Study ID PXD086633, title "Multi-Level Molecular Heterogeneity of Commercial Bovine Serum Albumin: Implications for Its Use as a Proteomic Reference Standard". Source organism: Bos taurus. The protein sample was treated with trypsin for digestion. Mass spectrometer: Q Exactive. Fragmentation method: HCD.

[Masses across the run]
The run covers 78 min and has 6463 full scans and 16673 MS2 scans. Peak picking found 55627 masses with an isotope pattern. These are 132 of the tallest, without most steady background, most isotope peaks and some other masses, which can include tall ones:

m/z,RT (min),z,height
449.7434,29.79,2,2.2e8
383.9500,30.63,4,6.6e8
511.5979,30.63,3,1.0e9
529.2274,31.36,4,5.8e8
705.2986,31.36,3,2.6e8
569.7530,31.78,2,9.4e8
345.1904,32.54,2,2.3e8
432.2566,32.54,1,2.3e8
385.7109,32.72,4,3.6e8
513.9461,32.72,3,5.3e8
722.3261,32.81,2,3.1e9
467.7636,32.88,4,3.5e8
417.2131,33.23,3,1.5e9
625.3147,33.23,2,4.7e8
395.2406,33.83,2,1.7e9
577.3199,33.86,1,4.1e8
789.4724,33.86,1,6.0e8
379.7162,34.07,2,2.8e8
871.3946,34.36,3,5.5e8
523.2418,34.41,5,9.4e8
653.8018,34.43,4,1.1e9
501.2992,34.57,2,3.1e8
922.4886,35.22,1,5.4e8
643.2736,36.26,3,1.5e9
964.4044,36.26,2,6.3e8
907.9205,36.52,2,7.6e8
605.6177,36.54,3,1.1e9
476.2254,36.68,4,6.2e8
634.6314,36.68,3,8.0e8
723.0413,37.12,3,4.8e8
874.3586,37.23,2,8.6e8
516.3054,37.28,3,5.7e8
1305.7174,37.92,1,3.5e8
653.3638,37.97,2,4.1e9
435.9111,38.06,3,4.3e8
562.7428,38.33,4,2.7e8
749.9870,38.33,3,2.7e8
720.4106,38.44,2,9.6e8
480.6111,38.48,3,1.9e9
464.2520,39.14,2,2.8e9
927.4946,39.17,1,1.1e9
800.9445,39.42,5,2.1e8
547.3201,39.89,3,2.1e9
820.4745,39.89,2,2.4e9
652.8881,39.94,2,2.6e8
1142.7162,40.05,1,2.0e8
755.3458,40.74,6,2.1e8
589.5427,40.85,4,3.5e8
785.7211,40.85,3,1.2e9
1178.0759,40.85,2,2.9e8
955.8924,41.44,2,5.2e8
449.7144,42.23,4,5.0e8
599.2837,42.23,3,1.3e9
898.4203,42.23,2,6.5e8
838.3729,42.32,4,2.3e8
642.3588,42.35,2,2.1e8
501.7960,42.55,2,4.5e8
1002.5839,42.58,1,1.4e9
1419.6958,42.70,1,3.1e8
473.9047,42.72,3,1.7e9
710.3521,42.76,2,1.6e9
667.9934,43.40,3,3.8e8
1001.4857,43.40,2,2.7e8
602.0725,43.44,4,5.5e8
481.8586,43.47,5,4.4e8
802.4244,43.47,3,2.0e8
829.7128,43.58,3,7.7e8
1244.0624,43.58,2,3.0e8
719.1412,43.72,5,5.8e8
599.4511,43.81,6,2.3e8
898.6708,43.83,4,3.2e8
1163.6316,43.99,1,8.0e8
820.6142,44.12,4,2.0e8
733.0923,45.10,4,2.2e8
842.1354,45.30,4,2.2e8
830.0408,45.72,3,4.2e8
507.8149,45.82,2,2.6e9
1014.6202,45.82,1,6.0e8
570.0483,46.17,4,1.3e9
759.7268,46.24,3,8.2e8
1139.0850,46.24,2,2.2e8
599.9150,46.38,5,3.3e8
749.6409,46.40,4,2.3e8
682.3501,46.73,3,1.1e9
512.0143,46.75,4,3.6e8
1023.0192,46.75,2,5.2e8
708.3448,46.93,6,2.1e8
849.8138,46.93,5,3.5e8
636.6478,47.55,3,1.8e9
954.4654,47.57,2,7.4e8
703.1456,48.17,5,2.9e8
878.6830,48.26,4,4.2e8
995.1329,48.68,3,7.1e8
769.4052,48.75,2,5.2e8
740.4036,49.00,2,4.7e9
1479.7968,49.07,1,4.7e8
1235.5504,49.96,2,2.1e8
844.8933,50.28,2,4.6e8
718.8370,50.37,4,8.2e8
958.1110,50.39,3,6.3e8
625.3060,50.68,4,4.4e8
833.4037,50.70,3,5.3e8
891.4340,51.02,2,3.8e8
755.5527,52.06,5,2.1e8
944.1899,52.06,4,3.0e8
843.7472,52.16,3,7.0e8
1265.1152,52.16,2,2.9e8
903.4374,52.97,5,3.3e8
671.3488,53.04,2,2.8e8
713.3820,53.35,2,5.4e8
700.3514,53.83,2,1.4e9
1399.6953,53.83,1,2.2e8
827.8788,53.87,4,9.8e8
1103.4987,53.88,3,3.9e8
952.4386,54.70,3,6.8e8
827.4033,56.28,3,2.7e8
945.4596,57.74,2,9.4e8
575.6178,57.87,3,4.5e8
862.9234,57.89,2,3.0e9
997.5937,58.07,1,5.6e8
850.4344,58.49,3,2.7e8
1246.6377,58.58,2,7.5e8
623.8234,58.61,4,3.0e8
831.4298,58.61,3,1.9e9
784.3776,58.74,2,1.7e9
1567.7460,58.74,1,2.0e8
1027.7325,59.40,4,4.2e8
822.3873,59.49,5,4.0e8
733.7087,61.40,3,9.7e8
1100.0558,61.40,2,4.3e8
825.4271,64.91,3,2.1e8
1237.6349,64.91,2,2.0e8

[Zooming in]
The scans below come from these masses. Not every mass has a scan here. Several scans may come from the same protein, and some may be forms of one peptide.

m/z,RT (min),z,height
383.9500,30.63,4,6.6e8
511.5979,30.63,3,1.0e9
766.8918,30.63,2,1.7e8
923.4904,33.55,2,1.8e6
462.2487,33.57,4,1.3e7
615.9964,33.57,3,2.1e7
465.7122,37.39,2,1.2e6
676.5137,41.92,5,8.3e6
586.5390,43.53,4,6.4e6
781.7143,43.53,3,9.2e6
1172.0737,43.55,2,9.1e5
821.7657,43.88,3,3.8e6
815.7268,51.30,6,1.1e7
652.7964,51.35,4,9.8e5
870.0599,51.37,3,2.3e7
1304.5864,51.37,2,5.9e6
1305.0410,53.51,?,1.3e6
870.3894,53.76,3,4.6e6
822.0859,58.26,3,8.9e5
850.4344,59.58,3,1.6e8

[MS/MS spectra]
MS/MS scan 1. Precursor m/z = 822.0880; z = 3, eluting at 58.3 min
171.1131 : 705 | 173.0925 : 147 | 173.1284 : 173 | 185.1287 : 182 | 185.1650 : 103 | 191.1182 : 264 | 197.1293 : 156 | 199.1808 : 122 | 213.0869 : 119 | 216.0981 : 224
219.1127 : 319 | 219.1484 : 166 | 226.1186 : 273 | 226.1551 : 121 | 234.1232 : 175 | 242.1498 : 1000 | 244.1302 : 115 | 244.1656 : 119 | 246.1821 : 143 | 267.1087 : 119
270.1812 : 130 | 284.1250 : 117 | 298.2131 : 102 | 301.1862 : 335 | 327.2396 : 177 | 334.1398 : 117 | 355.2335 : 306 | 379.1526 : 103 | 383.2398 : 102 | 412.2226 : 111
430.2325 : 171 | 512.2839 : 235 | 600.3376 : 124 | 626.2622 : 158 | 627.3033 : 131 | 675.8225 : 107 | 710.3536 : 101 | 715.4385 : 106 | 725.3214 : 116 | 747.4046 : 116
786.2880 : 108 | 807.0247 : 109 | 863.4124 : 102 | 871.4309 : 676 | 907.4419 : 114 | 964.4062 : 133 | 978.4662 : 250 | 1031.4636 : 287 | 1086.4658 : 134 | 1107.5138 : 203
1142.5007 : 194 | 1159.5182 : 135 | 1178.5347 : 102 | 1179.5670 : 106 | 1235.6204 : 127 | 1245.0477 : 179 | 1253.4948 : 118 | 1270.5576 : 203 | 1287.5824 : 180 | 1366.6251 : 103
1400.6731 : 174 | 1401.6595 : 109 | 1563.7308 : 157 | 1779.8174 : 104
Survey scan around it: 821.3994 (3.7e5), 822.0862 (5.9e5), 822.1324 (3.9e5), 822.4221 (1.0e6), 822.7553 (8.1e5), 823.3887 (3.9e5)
Ranking:
1. GLALIAFSQYLQQC[Carbamidomethyl]PFDEHVK (fair, 75%)
2. anything else (speculative, 25%)
Assignments: 246.1821 [y2 +VK], 383.2398 [y3 +H], 512.2839 [y4 +E], 627.3033 [y5 +D], 871.4309 [y7 +PF], 1031.4636 [y8 +C[Carbamidomethyl]], 1159.5182 [y9 +Q], 1287.5824 [y10 +Q], 1400.6731 [y11 +L], 1563.7308 [y12 +Y], 171.1131 [b2 +GL], 242.1498 [b3 +A], 355.2335 [b4 +L], 1142.5007 [y9-NH3], 1270.5576 [y10-NH3], 327.2396 [a4], 298.2131 [internal-LAL], 626.2622 [internal-PFDEH], 725.3214 [internal-PFDEHV]

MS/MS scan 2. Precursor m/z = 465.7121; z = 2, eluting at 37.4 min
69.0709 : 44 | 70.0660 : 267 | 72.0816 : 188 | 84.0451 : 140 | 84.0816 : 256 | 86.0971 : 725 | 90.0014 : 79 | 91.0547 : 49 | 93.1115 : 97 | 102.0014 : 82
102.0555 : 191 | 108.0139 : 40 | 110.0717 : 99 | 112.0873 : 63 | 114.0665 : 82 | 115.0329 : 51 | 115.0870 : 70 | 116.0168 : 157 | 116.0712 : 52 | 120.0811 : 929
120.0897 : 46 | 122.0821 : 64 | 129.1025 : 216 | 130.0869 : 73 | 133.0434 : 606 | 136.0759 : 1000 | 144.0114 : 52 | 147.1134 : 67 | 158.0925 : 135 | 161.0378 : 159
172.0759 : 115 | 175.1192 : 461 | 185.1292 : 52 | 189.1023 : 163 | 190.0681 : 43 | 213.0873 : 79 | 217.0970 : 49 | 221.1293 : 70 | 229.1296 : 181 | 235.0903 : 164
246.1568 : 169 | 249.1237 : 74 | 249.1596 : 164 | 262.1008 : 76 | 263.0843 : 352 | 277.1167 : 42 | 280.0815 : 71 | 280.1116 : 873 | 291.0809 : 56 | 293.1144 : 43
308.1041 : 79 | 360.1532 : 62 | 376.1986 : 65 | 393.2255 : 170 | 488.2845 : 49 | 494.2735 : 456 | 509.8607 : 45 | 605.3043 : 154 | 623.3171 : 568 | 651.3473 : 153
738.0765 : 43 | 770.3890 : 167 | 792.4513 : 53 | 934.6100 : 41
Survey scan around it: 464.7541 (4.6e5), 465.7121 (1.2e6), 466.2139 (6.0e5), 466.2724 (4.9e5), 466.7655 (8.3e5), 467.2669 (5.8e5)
Ranking:
1. C[Carbamidomethyl]FETFAR (firm, 99%)
Source protein: Proteoglycan 4 (PRG4, G3MYM8)
Assignments: 175.1192 [y1 +R], 246.1568 [y2 +A], 393.2255 [y3 +F], 494.2735 [y4 +T], 623.3171 [y5 +E], 770.3890 [y6 +F], 308.1041 [b2 +C[Carbamidomethyl]F], 158.0925 [y1-NH3], 229.1296 [y2-NH3], 376.1986 [y3-NH3], 605.3043 [y5-H2O], 133.0434 [a1], 280.1116 [a2], 221.1293 [internal-TF-CO], 249.1237 [internal-TF], 277.1167 [internal-FE], 84.0451 [E-H2O immonium], 102.0555 [E immonium], 112.0873 [R-NH3 immonium], 120.0811 [F immonium]

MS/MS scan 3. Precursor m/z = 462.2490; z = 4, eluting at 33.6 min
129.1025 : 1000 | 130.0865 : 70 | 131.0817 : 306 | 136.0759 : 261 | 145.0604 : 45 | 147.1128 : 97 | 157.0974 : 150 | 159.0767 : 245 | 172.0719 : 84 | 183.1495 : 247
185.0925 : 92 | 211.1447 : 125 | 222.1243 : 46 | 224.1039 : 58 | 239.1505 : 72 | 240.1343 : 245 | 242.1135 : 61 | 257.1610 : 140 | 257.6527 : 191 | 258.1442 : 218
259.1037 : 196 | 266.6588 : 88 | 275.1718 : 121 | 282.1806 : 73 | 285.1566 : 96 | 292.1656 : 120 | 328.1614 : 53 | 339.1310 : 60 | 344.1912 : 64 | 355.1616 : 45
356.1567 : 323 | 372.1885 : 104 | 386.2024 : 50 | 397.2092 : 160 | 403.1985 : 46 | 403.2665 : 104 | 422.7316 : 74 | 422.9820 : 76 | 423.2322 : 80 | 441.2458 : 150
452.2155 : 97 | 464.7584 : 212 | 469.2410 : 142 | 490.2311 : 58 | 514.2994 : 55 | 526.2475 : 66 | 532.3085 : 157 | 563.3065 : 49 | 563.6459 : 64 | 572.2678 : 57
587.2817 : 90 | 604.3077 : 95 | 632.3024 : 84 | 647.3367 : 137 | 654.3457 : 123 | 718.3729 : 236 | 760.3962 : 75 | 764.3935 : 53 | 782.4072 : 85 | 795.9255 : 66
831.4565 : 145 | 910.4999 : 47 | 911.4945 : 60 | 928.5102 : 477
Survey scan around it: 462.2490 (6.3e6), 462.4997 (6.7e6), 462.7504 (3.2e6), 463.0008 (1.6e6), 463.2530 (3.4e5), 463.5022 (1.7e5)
Ranking:
1. GTPSGNLYKPLADEKQK (firm, 99%)
Source protein: CD5 molecule like (CD5L, A6QNW7)
Assignments: 147.1128 [y1 +K], 275.1718 [y2 +Q], 403.2665 [y3 +K], 532.3085 [y4 +E], 266.6588 [y4^2+], 647.3367 [y5 +D], 718.3729 [y6 +A], 831.4565 [y7 +L], 928.5102 [y8 +P], 464.7584 [y8^2+], 795.9255 [y14^2+], 563.3065 [y15^3+ +P], 422.7316 [y15^4+], 159.0767 [b2 +GT], 129.1025 [y1-H2O], 130.0865 [y1-NH3], 257.1610 [y2-H2O], 258.1442 [y2-NH3], 514.2994 [y4-H2O], 257.6527 [y4-H2O^2+], 910.4999 [y8-H2O], 131.0817 [a2], 224.1039 [internal-PSG-H2O], 242.1135 [internal-PSG], 259.1037 [internal-SGN], 282.1806 [internal-PLA], 285.1566 [internal-GNL], 356.1567 [internal-PSGN], 372.1885 [internal-SGNL], 386.2024 [internal-EKQ], 397.2092 [internal-PLAD], 469.2410 [internal-PSGNL], 526.2475 [internal-PLADE], 632.3024 [internal-PSGNLY], 654.3457 [internal-PLADEK], 136.0759 [Y immonium], 422.9820 [y15^4+ isotope], 423.2322 [y15^4+ 2nd isotope], 563.6459 [y15^3+ isotope]

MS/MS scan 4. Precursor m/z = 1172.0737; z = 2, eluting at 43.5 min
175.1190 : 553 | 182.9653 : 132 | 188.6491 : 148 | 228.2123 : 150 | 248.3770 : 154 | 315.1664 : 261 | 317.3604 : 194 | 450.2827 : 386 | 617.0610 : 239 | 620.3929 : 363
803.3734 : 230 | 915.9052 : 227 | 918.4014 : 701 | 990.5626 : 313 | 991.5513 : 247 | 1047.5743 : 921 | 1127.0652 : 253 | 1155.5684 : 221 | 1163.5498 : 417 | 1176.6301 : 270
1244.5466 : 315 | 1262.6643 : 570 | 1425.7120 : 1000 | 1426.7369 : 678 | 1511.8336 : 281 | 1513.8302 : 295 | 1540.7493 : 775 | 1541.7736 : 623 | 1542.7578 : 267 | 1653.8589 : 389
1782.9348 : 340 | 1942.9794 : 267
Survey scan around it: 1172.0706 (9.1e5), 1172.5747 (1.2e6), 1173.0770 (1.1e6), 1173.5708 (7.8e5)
Ranking:
1. KADSC[Carbamidomethyl]QLDYSQGPC[Carbamidomethyl]LGLFKR (firm, 99%)
Source protein: Protein AMBP (AMBP, P00978)
Assignments: 175.1190 [y1 +R], 450.2827 [y3 +FK], 620.3929 [y5 +GL], 990.5626 [y8 +PC[Carbamidomethyl]L], 1047.5743 [y9 +G], 1262.6643 [y11 +SQ], 1425.7120 [y12 +Y], 1540.7493 [y13 +D], 1653.8589 [y14 +L], 315.1664 [b3 +KAD], 803.3734 [b7], 918.4014 [b8 +D], 1163.5498 [parent-NH3^2+]

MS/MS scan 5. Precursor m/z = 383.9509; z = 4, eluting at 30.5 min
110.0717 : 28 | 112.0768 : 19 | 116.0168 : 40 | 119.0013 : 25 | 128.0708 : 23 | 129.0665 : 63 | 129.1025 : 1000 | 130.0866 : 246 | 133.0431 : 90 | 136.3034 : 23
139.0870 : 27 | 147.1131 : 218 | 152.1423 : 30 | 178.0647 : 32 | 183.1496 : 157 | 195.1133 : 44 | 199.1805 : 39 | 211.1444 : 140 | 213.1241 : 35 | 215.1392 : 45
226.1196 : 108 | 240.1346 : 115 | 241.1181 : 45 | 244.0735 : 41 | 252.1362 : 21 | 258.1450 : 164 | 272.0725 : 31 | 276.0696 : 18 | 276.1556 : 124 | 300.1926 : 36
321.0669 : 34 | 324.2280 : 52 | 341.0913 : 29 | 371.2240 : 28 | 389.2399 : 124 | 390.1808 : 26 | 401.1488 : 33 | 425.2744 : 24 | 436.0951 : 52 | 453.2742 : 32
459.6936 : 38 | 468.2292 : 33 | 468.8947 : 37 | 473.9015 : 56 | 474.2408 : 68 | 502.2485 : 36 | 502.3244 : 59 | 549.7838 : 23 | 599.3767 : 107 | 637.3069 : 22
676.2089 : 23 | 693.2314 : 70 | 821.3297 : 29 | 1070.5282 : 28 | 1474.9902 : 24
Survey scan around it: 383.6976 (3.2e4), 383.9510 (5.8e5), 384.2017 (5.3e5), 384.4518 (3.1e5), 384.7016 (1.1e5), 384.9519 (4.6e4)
Ranking:
1. LKEC[Carbamidomethyl]C[Carbamidomethyl]DKPLLEK (good, 90%)
Source protein: Albumin (ALB, P02769)
Assignments: 147.1131 [y1 +K], 276.1556 [y2 +E], 389.2399 [y3 +L], 502.3244 [y4 +L], 599.3767 [y5 +P], 300.1926 [y5^2+], 473.9015 [y11^3+], 129.1025 [y1-H2O], 130.0866 [y1-NH3], 258.1450 [y2-H2O], 324.2280 [internal-PLL], 436.0951 [internal-C[Carbamidomethyl]C[Carbamidomethyl]D], 453.2742 [internal-PLLE], 133.0431 [C(cam) immonium]

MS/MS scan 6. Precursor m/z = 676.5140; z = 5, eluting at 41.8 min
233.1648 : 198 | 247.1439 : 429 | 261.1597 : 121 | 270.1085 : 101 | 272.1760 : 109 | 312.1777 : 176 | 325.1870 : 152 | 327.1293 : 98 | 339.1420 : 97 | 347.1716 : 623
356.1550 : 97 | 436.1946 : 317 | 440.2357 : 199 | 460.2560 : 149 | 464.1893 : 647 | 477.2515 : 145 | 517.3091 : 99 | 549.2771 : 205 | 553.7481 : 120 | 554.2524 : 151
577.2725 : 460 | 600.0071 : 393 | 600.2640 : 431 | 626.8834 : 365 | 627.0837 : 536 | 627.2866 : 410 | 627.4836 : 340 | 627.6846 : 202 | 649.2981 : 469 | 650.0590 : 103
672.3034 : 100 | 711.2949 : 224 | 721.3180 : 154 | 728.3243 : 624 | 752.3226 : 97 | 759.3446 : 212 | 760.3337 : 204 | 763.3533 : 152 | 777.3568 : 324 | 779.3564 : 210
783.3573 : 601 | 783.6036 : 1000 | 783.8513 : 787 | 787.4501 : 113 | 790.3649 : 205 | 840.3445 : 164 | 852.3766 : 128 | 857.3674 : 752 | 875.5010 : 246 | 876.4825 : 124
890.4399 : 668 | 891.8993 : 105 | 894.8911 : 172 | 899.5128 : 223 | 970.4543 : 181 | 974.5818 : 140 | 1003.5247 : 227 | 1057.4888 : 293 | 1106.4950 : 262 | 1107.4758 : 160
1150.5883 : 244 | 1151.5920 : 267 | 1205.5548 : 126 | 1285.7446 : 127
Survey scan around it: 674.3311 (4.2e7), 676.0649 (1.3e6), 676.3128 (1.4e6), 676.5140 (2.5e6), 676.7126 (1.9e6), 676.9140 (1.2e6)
Ranking: no confident match
Several fragments fit a peptide of similar m/z: AQFILQGDAC[Carbamidomethyl]VK, 2+, precursor 675.35. Ions: 347.1716 [b3], 460.2560 [b4], 477.2515 [y4], 649.2981 [y6], 777.3568 [y7], 890.4399 [y8], 1003.5247 [y9], 1150.5883 [y10]

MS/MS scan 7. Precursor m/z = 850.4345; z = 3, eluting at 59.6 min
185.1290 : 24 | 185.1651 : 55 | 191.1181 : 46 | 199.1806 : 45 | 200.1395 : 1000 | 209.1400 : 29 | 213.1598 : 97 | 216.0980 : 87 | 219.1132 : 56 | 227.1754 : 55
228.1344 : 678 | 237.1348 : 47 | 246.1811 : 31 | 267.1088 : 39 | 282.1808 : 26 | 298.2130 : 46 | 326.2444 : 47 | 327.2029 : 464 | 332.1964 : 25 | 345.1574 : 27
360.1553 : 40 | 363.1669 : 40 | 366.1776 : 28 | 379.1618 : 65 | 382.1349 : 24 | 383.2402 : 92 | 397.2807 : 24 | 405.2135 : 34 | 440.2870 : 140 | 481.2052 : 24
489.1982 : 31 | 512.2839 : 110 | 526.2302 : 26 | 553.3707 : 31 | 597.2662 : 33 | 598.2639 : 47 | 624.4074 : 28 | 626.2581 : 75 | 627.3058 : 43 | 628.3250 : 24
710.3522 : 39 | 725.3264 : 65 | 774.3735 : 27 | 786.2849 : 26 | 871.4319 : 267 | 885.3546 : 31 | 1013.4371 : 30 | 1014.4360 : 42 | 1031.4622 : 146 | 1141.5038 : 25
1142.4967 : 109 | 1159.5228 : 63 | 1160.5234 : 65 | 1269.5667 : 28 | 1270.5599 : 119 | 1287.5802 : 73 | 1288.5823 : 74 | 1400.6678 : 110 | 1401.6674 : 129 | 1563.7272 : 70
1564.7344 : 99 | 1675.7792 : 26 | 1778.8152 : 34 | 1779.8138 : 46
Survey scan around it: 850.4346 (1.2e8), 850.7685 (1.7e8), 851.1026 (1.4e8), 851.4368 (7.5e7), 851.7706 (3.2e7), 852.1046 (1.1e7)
Ranking: unidentified

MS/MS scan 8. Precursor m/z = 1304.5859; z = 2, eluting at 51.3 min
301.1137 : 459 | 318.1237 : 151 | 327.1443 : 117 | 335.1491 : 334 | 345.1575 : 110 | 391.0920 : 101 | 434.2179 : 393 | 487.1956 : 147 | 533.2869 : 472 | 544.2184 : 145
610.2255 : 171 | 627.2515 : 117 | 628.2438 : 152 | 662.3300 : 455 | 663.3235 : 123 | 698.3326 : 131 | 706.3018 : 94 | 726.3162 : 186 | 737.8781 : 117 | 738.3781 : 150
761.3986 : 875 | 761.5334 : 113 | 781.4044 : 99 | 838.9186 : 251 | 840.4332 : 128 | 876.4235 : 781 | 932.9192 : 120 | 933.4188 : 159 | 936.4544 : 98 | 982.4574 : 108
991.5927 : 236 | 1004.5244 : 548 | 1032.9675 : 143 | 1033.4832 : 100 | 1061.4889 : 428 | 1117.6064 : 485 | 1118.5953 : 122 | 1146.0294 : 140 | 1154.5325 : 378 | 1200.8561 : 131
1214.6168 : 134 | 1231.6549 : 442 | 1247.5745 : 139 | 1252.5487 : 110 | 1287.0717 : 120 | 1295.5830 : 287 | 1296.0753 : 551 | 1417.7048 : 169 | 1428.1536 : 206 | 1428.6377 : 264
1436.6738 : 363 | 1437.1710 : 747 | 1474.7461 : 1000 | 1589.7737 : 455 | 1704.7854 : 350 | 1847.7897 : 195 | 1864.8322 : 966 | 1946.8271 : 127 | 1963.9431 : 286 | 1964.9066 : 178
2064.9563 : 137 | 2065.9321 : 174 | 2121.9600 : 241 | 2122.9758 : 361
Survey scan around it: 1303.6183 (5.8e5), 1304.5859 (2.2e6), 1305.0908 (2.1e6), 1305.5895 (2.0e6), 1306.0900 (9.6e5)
Ranking:
1. NGEWGTVC[Carbamidomethyl]DDGWNLKDVEVVC[Carbamidomethyl]R (firm, 99%)
Source protein: CD5 molecule like (CD5L, A6QNW7)
Assignments: 335.1491 [y2 +C[Carbamidomethyl]R], 434.2179 [y3 +V], 533.2869 [y4 +V], 662.3300 [y5 +E], 761.3986 [y6 +V], 876.4235 [y7 +D], 1004.5244 [y8 +K], 1117.6064 [y9 +L], 1231.6549 [y10 +N], 1417.7048 [y11 +W], 1474.7461 [y12 +G], 737.8781 [y12^2+], 1589.7737 [y13 +D], 1704.7854 [y14 +D], 1864.8322 [y15 +C[Carbamidomethyl]], 932.9192 [y15^2+], 982.4574 [y16^2+ +V], 2064.9563 [y17 +T], 1032.9675 [y17^2+], 2121.9600 [y18 +G], 1061.4889 [y18^2+], 1154.5325 [y19^2+ +W], 1247.5745 [y21^2+ +GE], 301.1137 [b3 +NGE], 487.1956 [b4 +W], 544.2184 [b5 +G], 1847.7897 [b16], 1946.8271 [b17 +V], 318.1237 [y2-NH3], 1214.6168 [y10-NH3], 1146.0294 [y19-NH3^2+], 627.2515 [b6-H2O], 628.2438 [b6-NH3], 726.3162 [b7-H2O], 1295.5830 [parent-H2O^2+], 1296.0753 [parent-NH3^2+], 327.1443 [internal-WGT-H2O], 345.1575 [internal-WGT], 391.0920 [internal-C[Carbamidomethyl]DD], 738.3781 [y12^2+ isotope], 933.4188 [y15^2+ isotope], 2122.9758 [y18 isotope]

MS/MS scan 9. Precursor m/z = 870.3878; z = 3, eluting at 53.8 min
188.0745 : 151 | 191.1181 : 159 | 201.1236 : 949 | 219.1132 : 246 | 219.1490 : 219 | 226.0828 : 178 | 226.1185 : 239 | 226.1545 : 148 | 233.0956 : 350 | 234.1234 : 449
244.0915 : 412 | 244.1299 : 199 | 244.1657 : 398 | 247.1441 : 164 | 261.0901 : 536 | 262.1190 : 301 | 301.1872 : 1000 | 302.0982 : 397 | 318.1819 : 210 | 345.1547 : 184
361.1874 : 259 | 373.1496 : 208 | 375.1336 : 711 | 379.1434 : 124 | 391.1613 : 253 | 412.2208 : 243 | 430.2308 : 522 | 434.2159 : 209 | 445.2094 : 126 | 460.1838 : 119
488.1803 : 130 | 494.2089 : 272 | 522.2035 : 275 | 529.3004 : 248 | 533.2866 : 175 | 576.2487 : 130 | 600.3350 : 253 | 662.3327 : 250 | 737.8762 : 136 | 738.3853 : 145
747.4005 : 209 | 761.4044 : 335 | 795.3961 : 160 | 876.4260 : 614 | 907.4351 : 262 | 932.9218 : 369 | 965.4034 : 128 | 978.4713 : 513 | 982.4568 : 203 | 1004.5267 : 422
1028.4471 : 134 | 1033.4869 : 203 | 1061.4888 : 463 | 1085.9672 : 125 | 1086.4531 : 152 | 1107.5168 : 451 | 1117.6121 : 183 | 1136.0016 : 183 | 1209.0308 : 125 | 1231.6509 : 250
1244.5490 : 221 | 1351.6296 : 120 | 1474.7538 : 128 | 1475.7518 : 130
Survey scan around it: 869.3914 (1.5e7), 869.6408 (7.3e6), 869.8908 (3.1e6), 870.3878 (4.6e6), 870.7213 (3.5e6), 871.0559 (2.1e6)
Relative to scan 8, this peptide measures about 0.98 Da heavier. Shared peaks include that scan's y8, y9, y10, y12, y12^2+, y15^2+, y16^2+ and y18^2+. Moved by the same mass: that scan's b3 to 302.0982, b4 to 488.1803.
Ranking:
1. N[Deamidated]GEWGTVC[Carbamidomethyl]DDGWNLKDVEVVC[Carbamidomethyl]R (good, 95%)
Source protein: CD5 molecule like (CD5L, A6QNW7)
Assignments: 434.2159 [y3 +VC[Carbamidomethyl]R], 533.2866 [y4 +V], 662.3327 [y5 +E], 761.4044 [y6 +V], 876.4260 [y7 +D], 1004.5267 [y8 +K], 1117.6121 [y9 +L], 1231.6509 [y10 +N], 1474.7538 [y12 +GW], 737.8762 [y12^2+], 795.3961 [y13^2+ +D], 932.9218 [y15^2+ +C[Carbamidomethyl]D], 982.4568 [y16^2+ +V], 1061.4888 [y18^2+ +GT], 302.0982 [b3 +N[Deamidated]GE], 488.1803 [b4 +W], 965.4034 [b17-H2O^2+], 1209.0308 [b21-H2O^2+], 460.1838 [a4], 345.1547 [internal-WGT], 373.1496 [internal-GEW], 375.1336 [internal-VC[Carbamidomethyl]D], 1475.7518 [y12 isotope]

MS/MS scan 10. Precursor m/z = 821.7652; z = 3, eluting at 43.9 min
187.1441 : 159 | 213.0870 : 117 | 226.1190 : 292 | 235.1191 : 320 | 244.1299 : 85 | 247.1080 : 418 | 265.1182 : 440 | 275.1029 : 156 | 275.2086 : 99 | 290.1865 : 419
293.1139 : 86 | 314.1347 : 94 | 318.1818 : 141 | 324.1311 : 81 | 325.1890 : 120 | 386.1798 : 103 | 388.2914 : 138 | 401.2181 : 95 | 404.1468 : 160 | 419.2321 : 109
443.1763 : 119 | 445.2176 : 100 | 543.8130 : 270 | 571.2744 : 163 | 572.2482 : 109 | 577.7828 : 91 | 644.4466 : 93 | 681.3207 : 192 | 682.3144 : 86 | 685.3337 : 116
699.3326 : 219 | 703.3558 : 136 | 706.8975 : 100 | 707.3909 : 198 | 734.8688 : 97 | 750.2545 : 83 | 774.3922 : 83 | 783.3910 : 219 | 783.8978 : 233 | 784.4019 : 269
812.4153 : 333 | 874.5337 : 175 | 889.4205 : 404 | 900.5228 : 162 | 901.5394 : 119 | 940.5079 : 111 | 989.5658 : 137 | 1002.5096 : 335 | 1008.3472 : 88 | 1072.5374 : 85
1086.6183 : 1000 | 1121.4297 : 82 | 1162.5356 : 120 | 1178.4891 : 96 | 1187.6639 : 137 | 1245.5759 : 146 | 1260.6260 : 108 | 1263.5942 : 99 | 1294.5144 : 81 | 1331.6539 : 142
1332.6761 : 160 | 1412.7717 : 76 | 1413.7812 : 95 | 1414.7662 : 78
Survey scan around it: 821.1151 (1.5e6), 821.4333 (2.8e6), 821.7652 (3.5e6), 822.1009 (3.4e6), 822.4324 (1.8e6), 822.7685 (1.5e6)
Ranking: unassigned

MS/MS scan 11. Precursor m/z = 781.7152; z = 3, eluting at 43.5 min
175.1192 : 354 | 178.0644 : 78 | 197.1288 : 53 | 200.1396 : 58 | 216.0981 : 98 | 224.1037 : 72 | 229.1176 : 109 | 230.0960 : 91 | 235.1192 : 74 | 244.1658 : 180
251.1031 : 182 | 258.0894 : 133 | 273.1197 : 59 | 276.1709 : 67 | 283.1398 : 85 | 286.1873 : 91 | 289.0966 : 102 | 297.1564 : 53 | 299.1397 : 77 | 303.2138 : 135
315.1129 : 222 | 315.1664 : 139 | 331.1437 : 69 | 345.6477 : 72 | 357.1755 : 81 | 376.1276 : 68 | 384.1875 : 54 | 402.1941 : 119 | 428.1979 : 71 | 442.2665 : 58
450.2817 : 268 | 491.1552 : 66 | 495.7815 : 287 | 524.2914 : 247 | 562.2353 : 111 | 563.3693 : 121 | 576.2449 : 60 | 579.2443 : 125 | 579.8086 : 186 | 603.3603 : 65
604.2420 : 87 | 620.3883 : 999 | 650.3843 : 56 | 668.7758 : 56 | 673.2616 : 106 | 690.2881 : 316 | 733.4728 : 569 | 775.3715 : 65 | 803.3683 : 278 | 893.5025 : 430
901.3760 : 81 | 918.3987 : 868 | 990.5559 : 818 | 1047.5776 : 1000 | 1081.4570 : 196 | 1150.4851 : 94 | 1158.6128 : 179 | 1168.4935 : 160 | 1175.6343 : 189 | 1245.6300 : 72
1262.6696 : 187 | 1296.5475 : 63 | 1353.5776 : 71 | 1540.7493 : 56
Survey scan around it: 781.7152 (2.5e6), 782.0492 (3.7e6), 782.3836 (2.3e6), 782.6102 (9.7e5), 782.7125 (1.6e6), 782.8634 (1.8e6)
The same neutral mass as scan 4, in a different charge state and at about the same time. Recurring here: scan 4's b8, y1, y3, y5, y8, y9, y11 and y13.
Ranking:
1. KADSC[Carbamidomethyl]QLDYSQGPC[Carbamidomethyl]LGLFKR (firm, 99%)
Source protein: Protein AMBP (AMBP, P00978)
Assignments: 175.1192 [y1 +R], 303.2138 [y2 +K], 450.2817 [y3 +F], 563.3693 [y4 +L], 620.3883 [y5 +G], 733.4728 [y6 +L], 893.5025 [y7 +C[Carbamidomethyl]], 990.5559 [y8 +P], 495.7815 [y8^2+], 1047.5776 [y9 +G], 524.2914 [y9^2+], 1175.6343 [y10 +Q], 1262.6696 [y11 +S], 1540.7493 [y13 +DY], 200.1396 [b2 +KA], 315.1664 [b3 +D], 402.1941 [b4 +S], 690.2881 [b6 +C[Carbamidomethyl]Q], 345.6477 [b6^2+], 803.3683 [b7 +L], 918.3987 [b8 +D], 1081.4570 [b9 +Y], 1168.4935 [b10 +S], 1296.5475 [b11 +Q], 1353.5776 [b12 +G], 286.1873 [y2-NH3], 603.3603 [y5-NH3], 1158.6128 [y10-NH3], 579.8086 [y10-NH3^2+], 1245.6300 [y11-NH3], 297.1564 [b3-H2O], 384.1875 [b4-H2O], 673.2616 [b6-NH3], 901.3760 [b8-NH3], 1150.4851 [b10-H2O], 668.7758 [b12-NH3^2+], 775.3715 [a7], 216.0981 [internal-SQ], 229.1176 [internal-LD], 230.0960 [internal-PC[Carbamidomethyl]-CO], 251.1031 [internal-YS], 258.0894 [internal-PC[Carbamidomethyl]], 273.1197 [internal-SQG], 276.1709 [internal-FK], 283.1398 [internal-QGP], 289.0966 [internal-C[Carbamidomethyl]Q], 315.1129 [internal-GPC[Carbamidomethyl]], 331.1437 [internal-C[Carbamidomethyl]LG], 357.1755 [internal-QLD], 376.1276 [internal-SC[Carbamidomethyl]Q], 428.1979 [internal-GPC[Carbamidomethyl]L], 491.1552 [internal-DSC[Carbamidomethyl]Q]

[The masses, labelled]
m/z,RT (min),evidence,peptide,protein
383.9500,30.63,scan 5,LKEC[Carbamidomethyl]C[Carbamidomethyl]DKPLLEK,ALB
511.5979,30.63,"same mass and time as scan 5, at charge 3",LKEC[Carbamidomethyl]C[Carbamidomethyl]DKPLLEK,ALB
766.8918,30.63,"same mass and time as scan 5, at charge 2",LKEC[Carbamidomethyl]C[Carbamidomethyl]DKPLLEK,ALB
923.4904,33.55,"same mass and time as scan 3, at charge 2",GTPSGNLYKPLADEKQK,CD5L
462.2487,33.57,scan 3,GTPSGNLYKPLADEKQK,CD5L
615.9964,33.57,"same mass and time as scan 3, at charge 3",GTPSGNLYKPLADEKQK,CD5L
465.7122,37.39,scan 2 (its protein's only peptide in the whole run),C[Carbamidomethyl]FETFAR,PRG4 (rests on one peptide)
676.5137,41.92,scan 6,no label,-
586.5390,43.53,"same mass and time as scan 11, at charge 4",KADSC[Carbamidomethyl]QLDYSQGPC[Carbamidomethyl]LGLFKR,AMBP
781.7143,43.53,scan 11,KADSC[Carbamidomethyl]QLDYSQGPC[Carbamidomethyl]LGLFKR,AMBP
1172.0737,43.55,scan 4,KADSC[Carbamidomethyl]QLDYSQGPC[Carbamidomethyl]LGLFKR,AMBP
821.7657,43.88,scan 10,no label,-
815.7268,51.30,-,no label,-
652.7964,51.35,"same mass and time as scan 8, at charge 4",NGEWGTVC[Carbamidomethyl]DDGWNLKDVEVVC[Carbamidomethyl]R,CD5L
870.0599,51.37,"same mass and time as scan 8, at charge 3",NGEWGTVC[Carbamidomethyl]DDGWNLKDVEVVC[Carbamidomethyl]R,CD5L
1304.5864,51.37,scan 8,NGEWGTVC[Carbamidomethyl]DDGWNLKDVEVVC[Carbamidomethyl]R,CD5L
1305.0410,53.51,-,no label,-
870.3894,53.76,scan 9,N[Deamidated]GEWGTVC[Carbamidomethyl]DDGWNLKDVEVVC[Carbamidomethyl]R,CD5L
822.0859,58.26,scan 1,GLALIAFSQYLQQC[Carbamidomethyl]PFDEHVK (uncertain),-
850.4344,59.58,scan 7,no label,-

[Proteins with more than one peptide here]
- Scans 3, 8 and 9: 2 peptides of CD5 molecule like (CD5L, A6QNW7). These scans cover residues 42-63 and 72-88 of its 451 residues.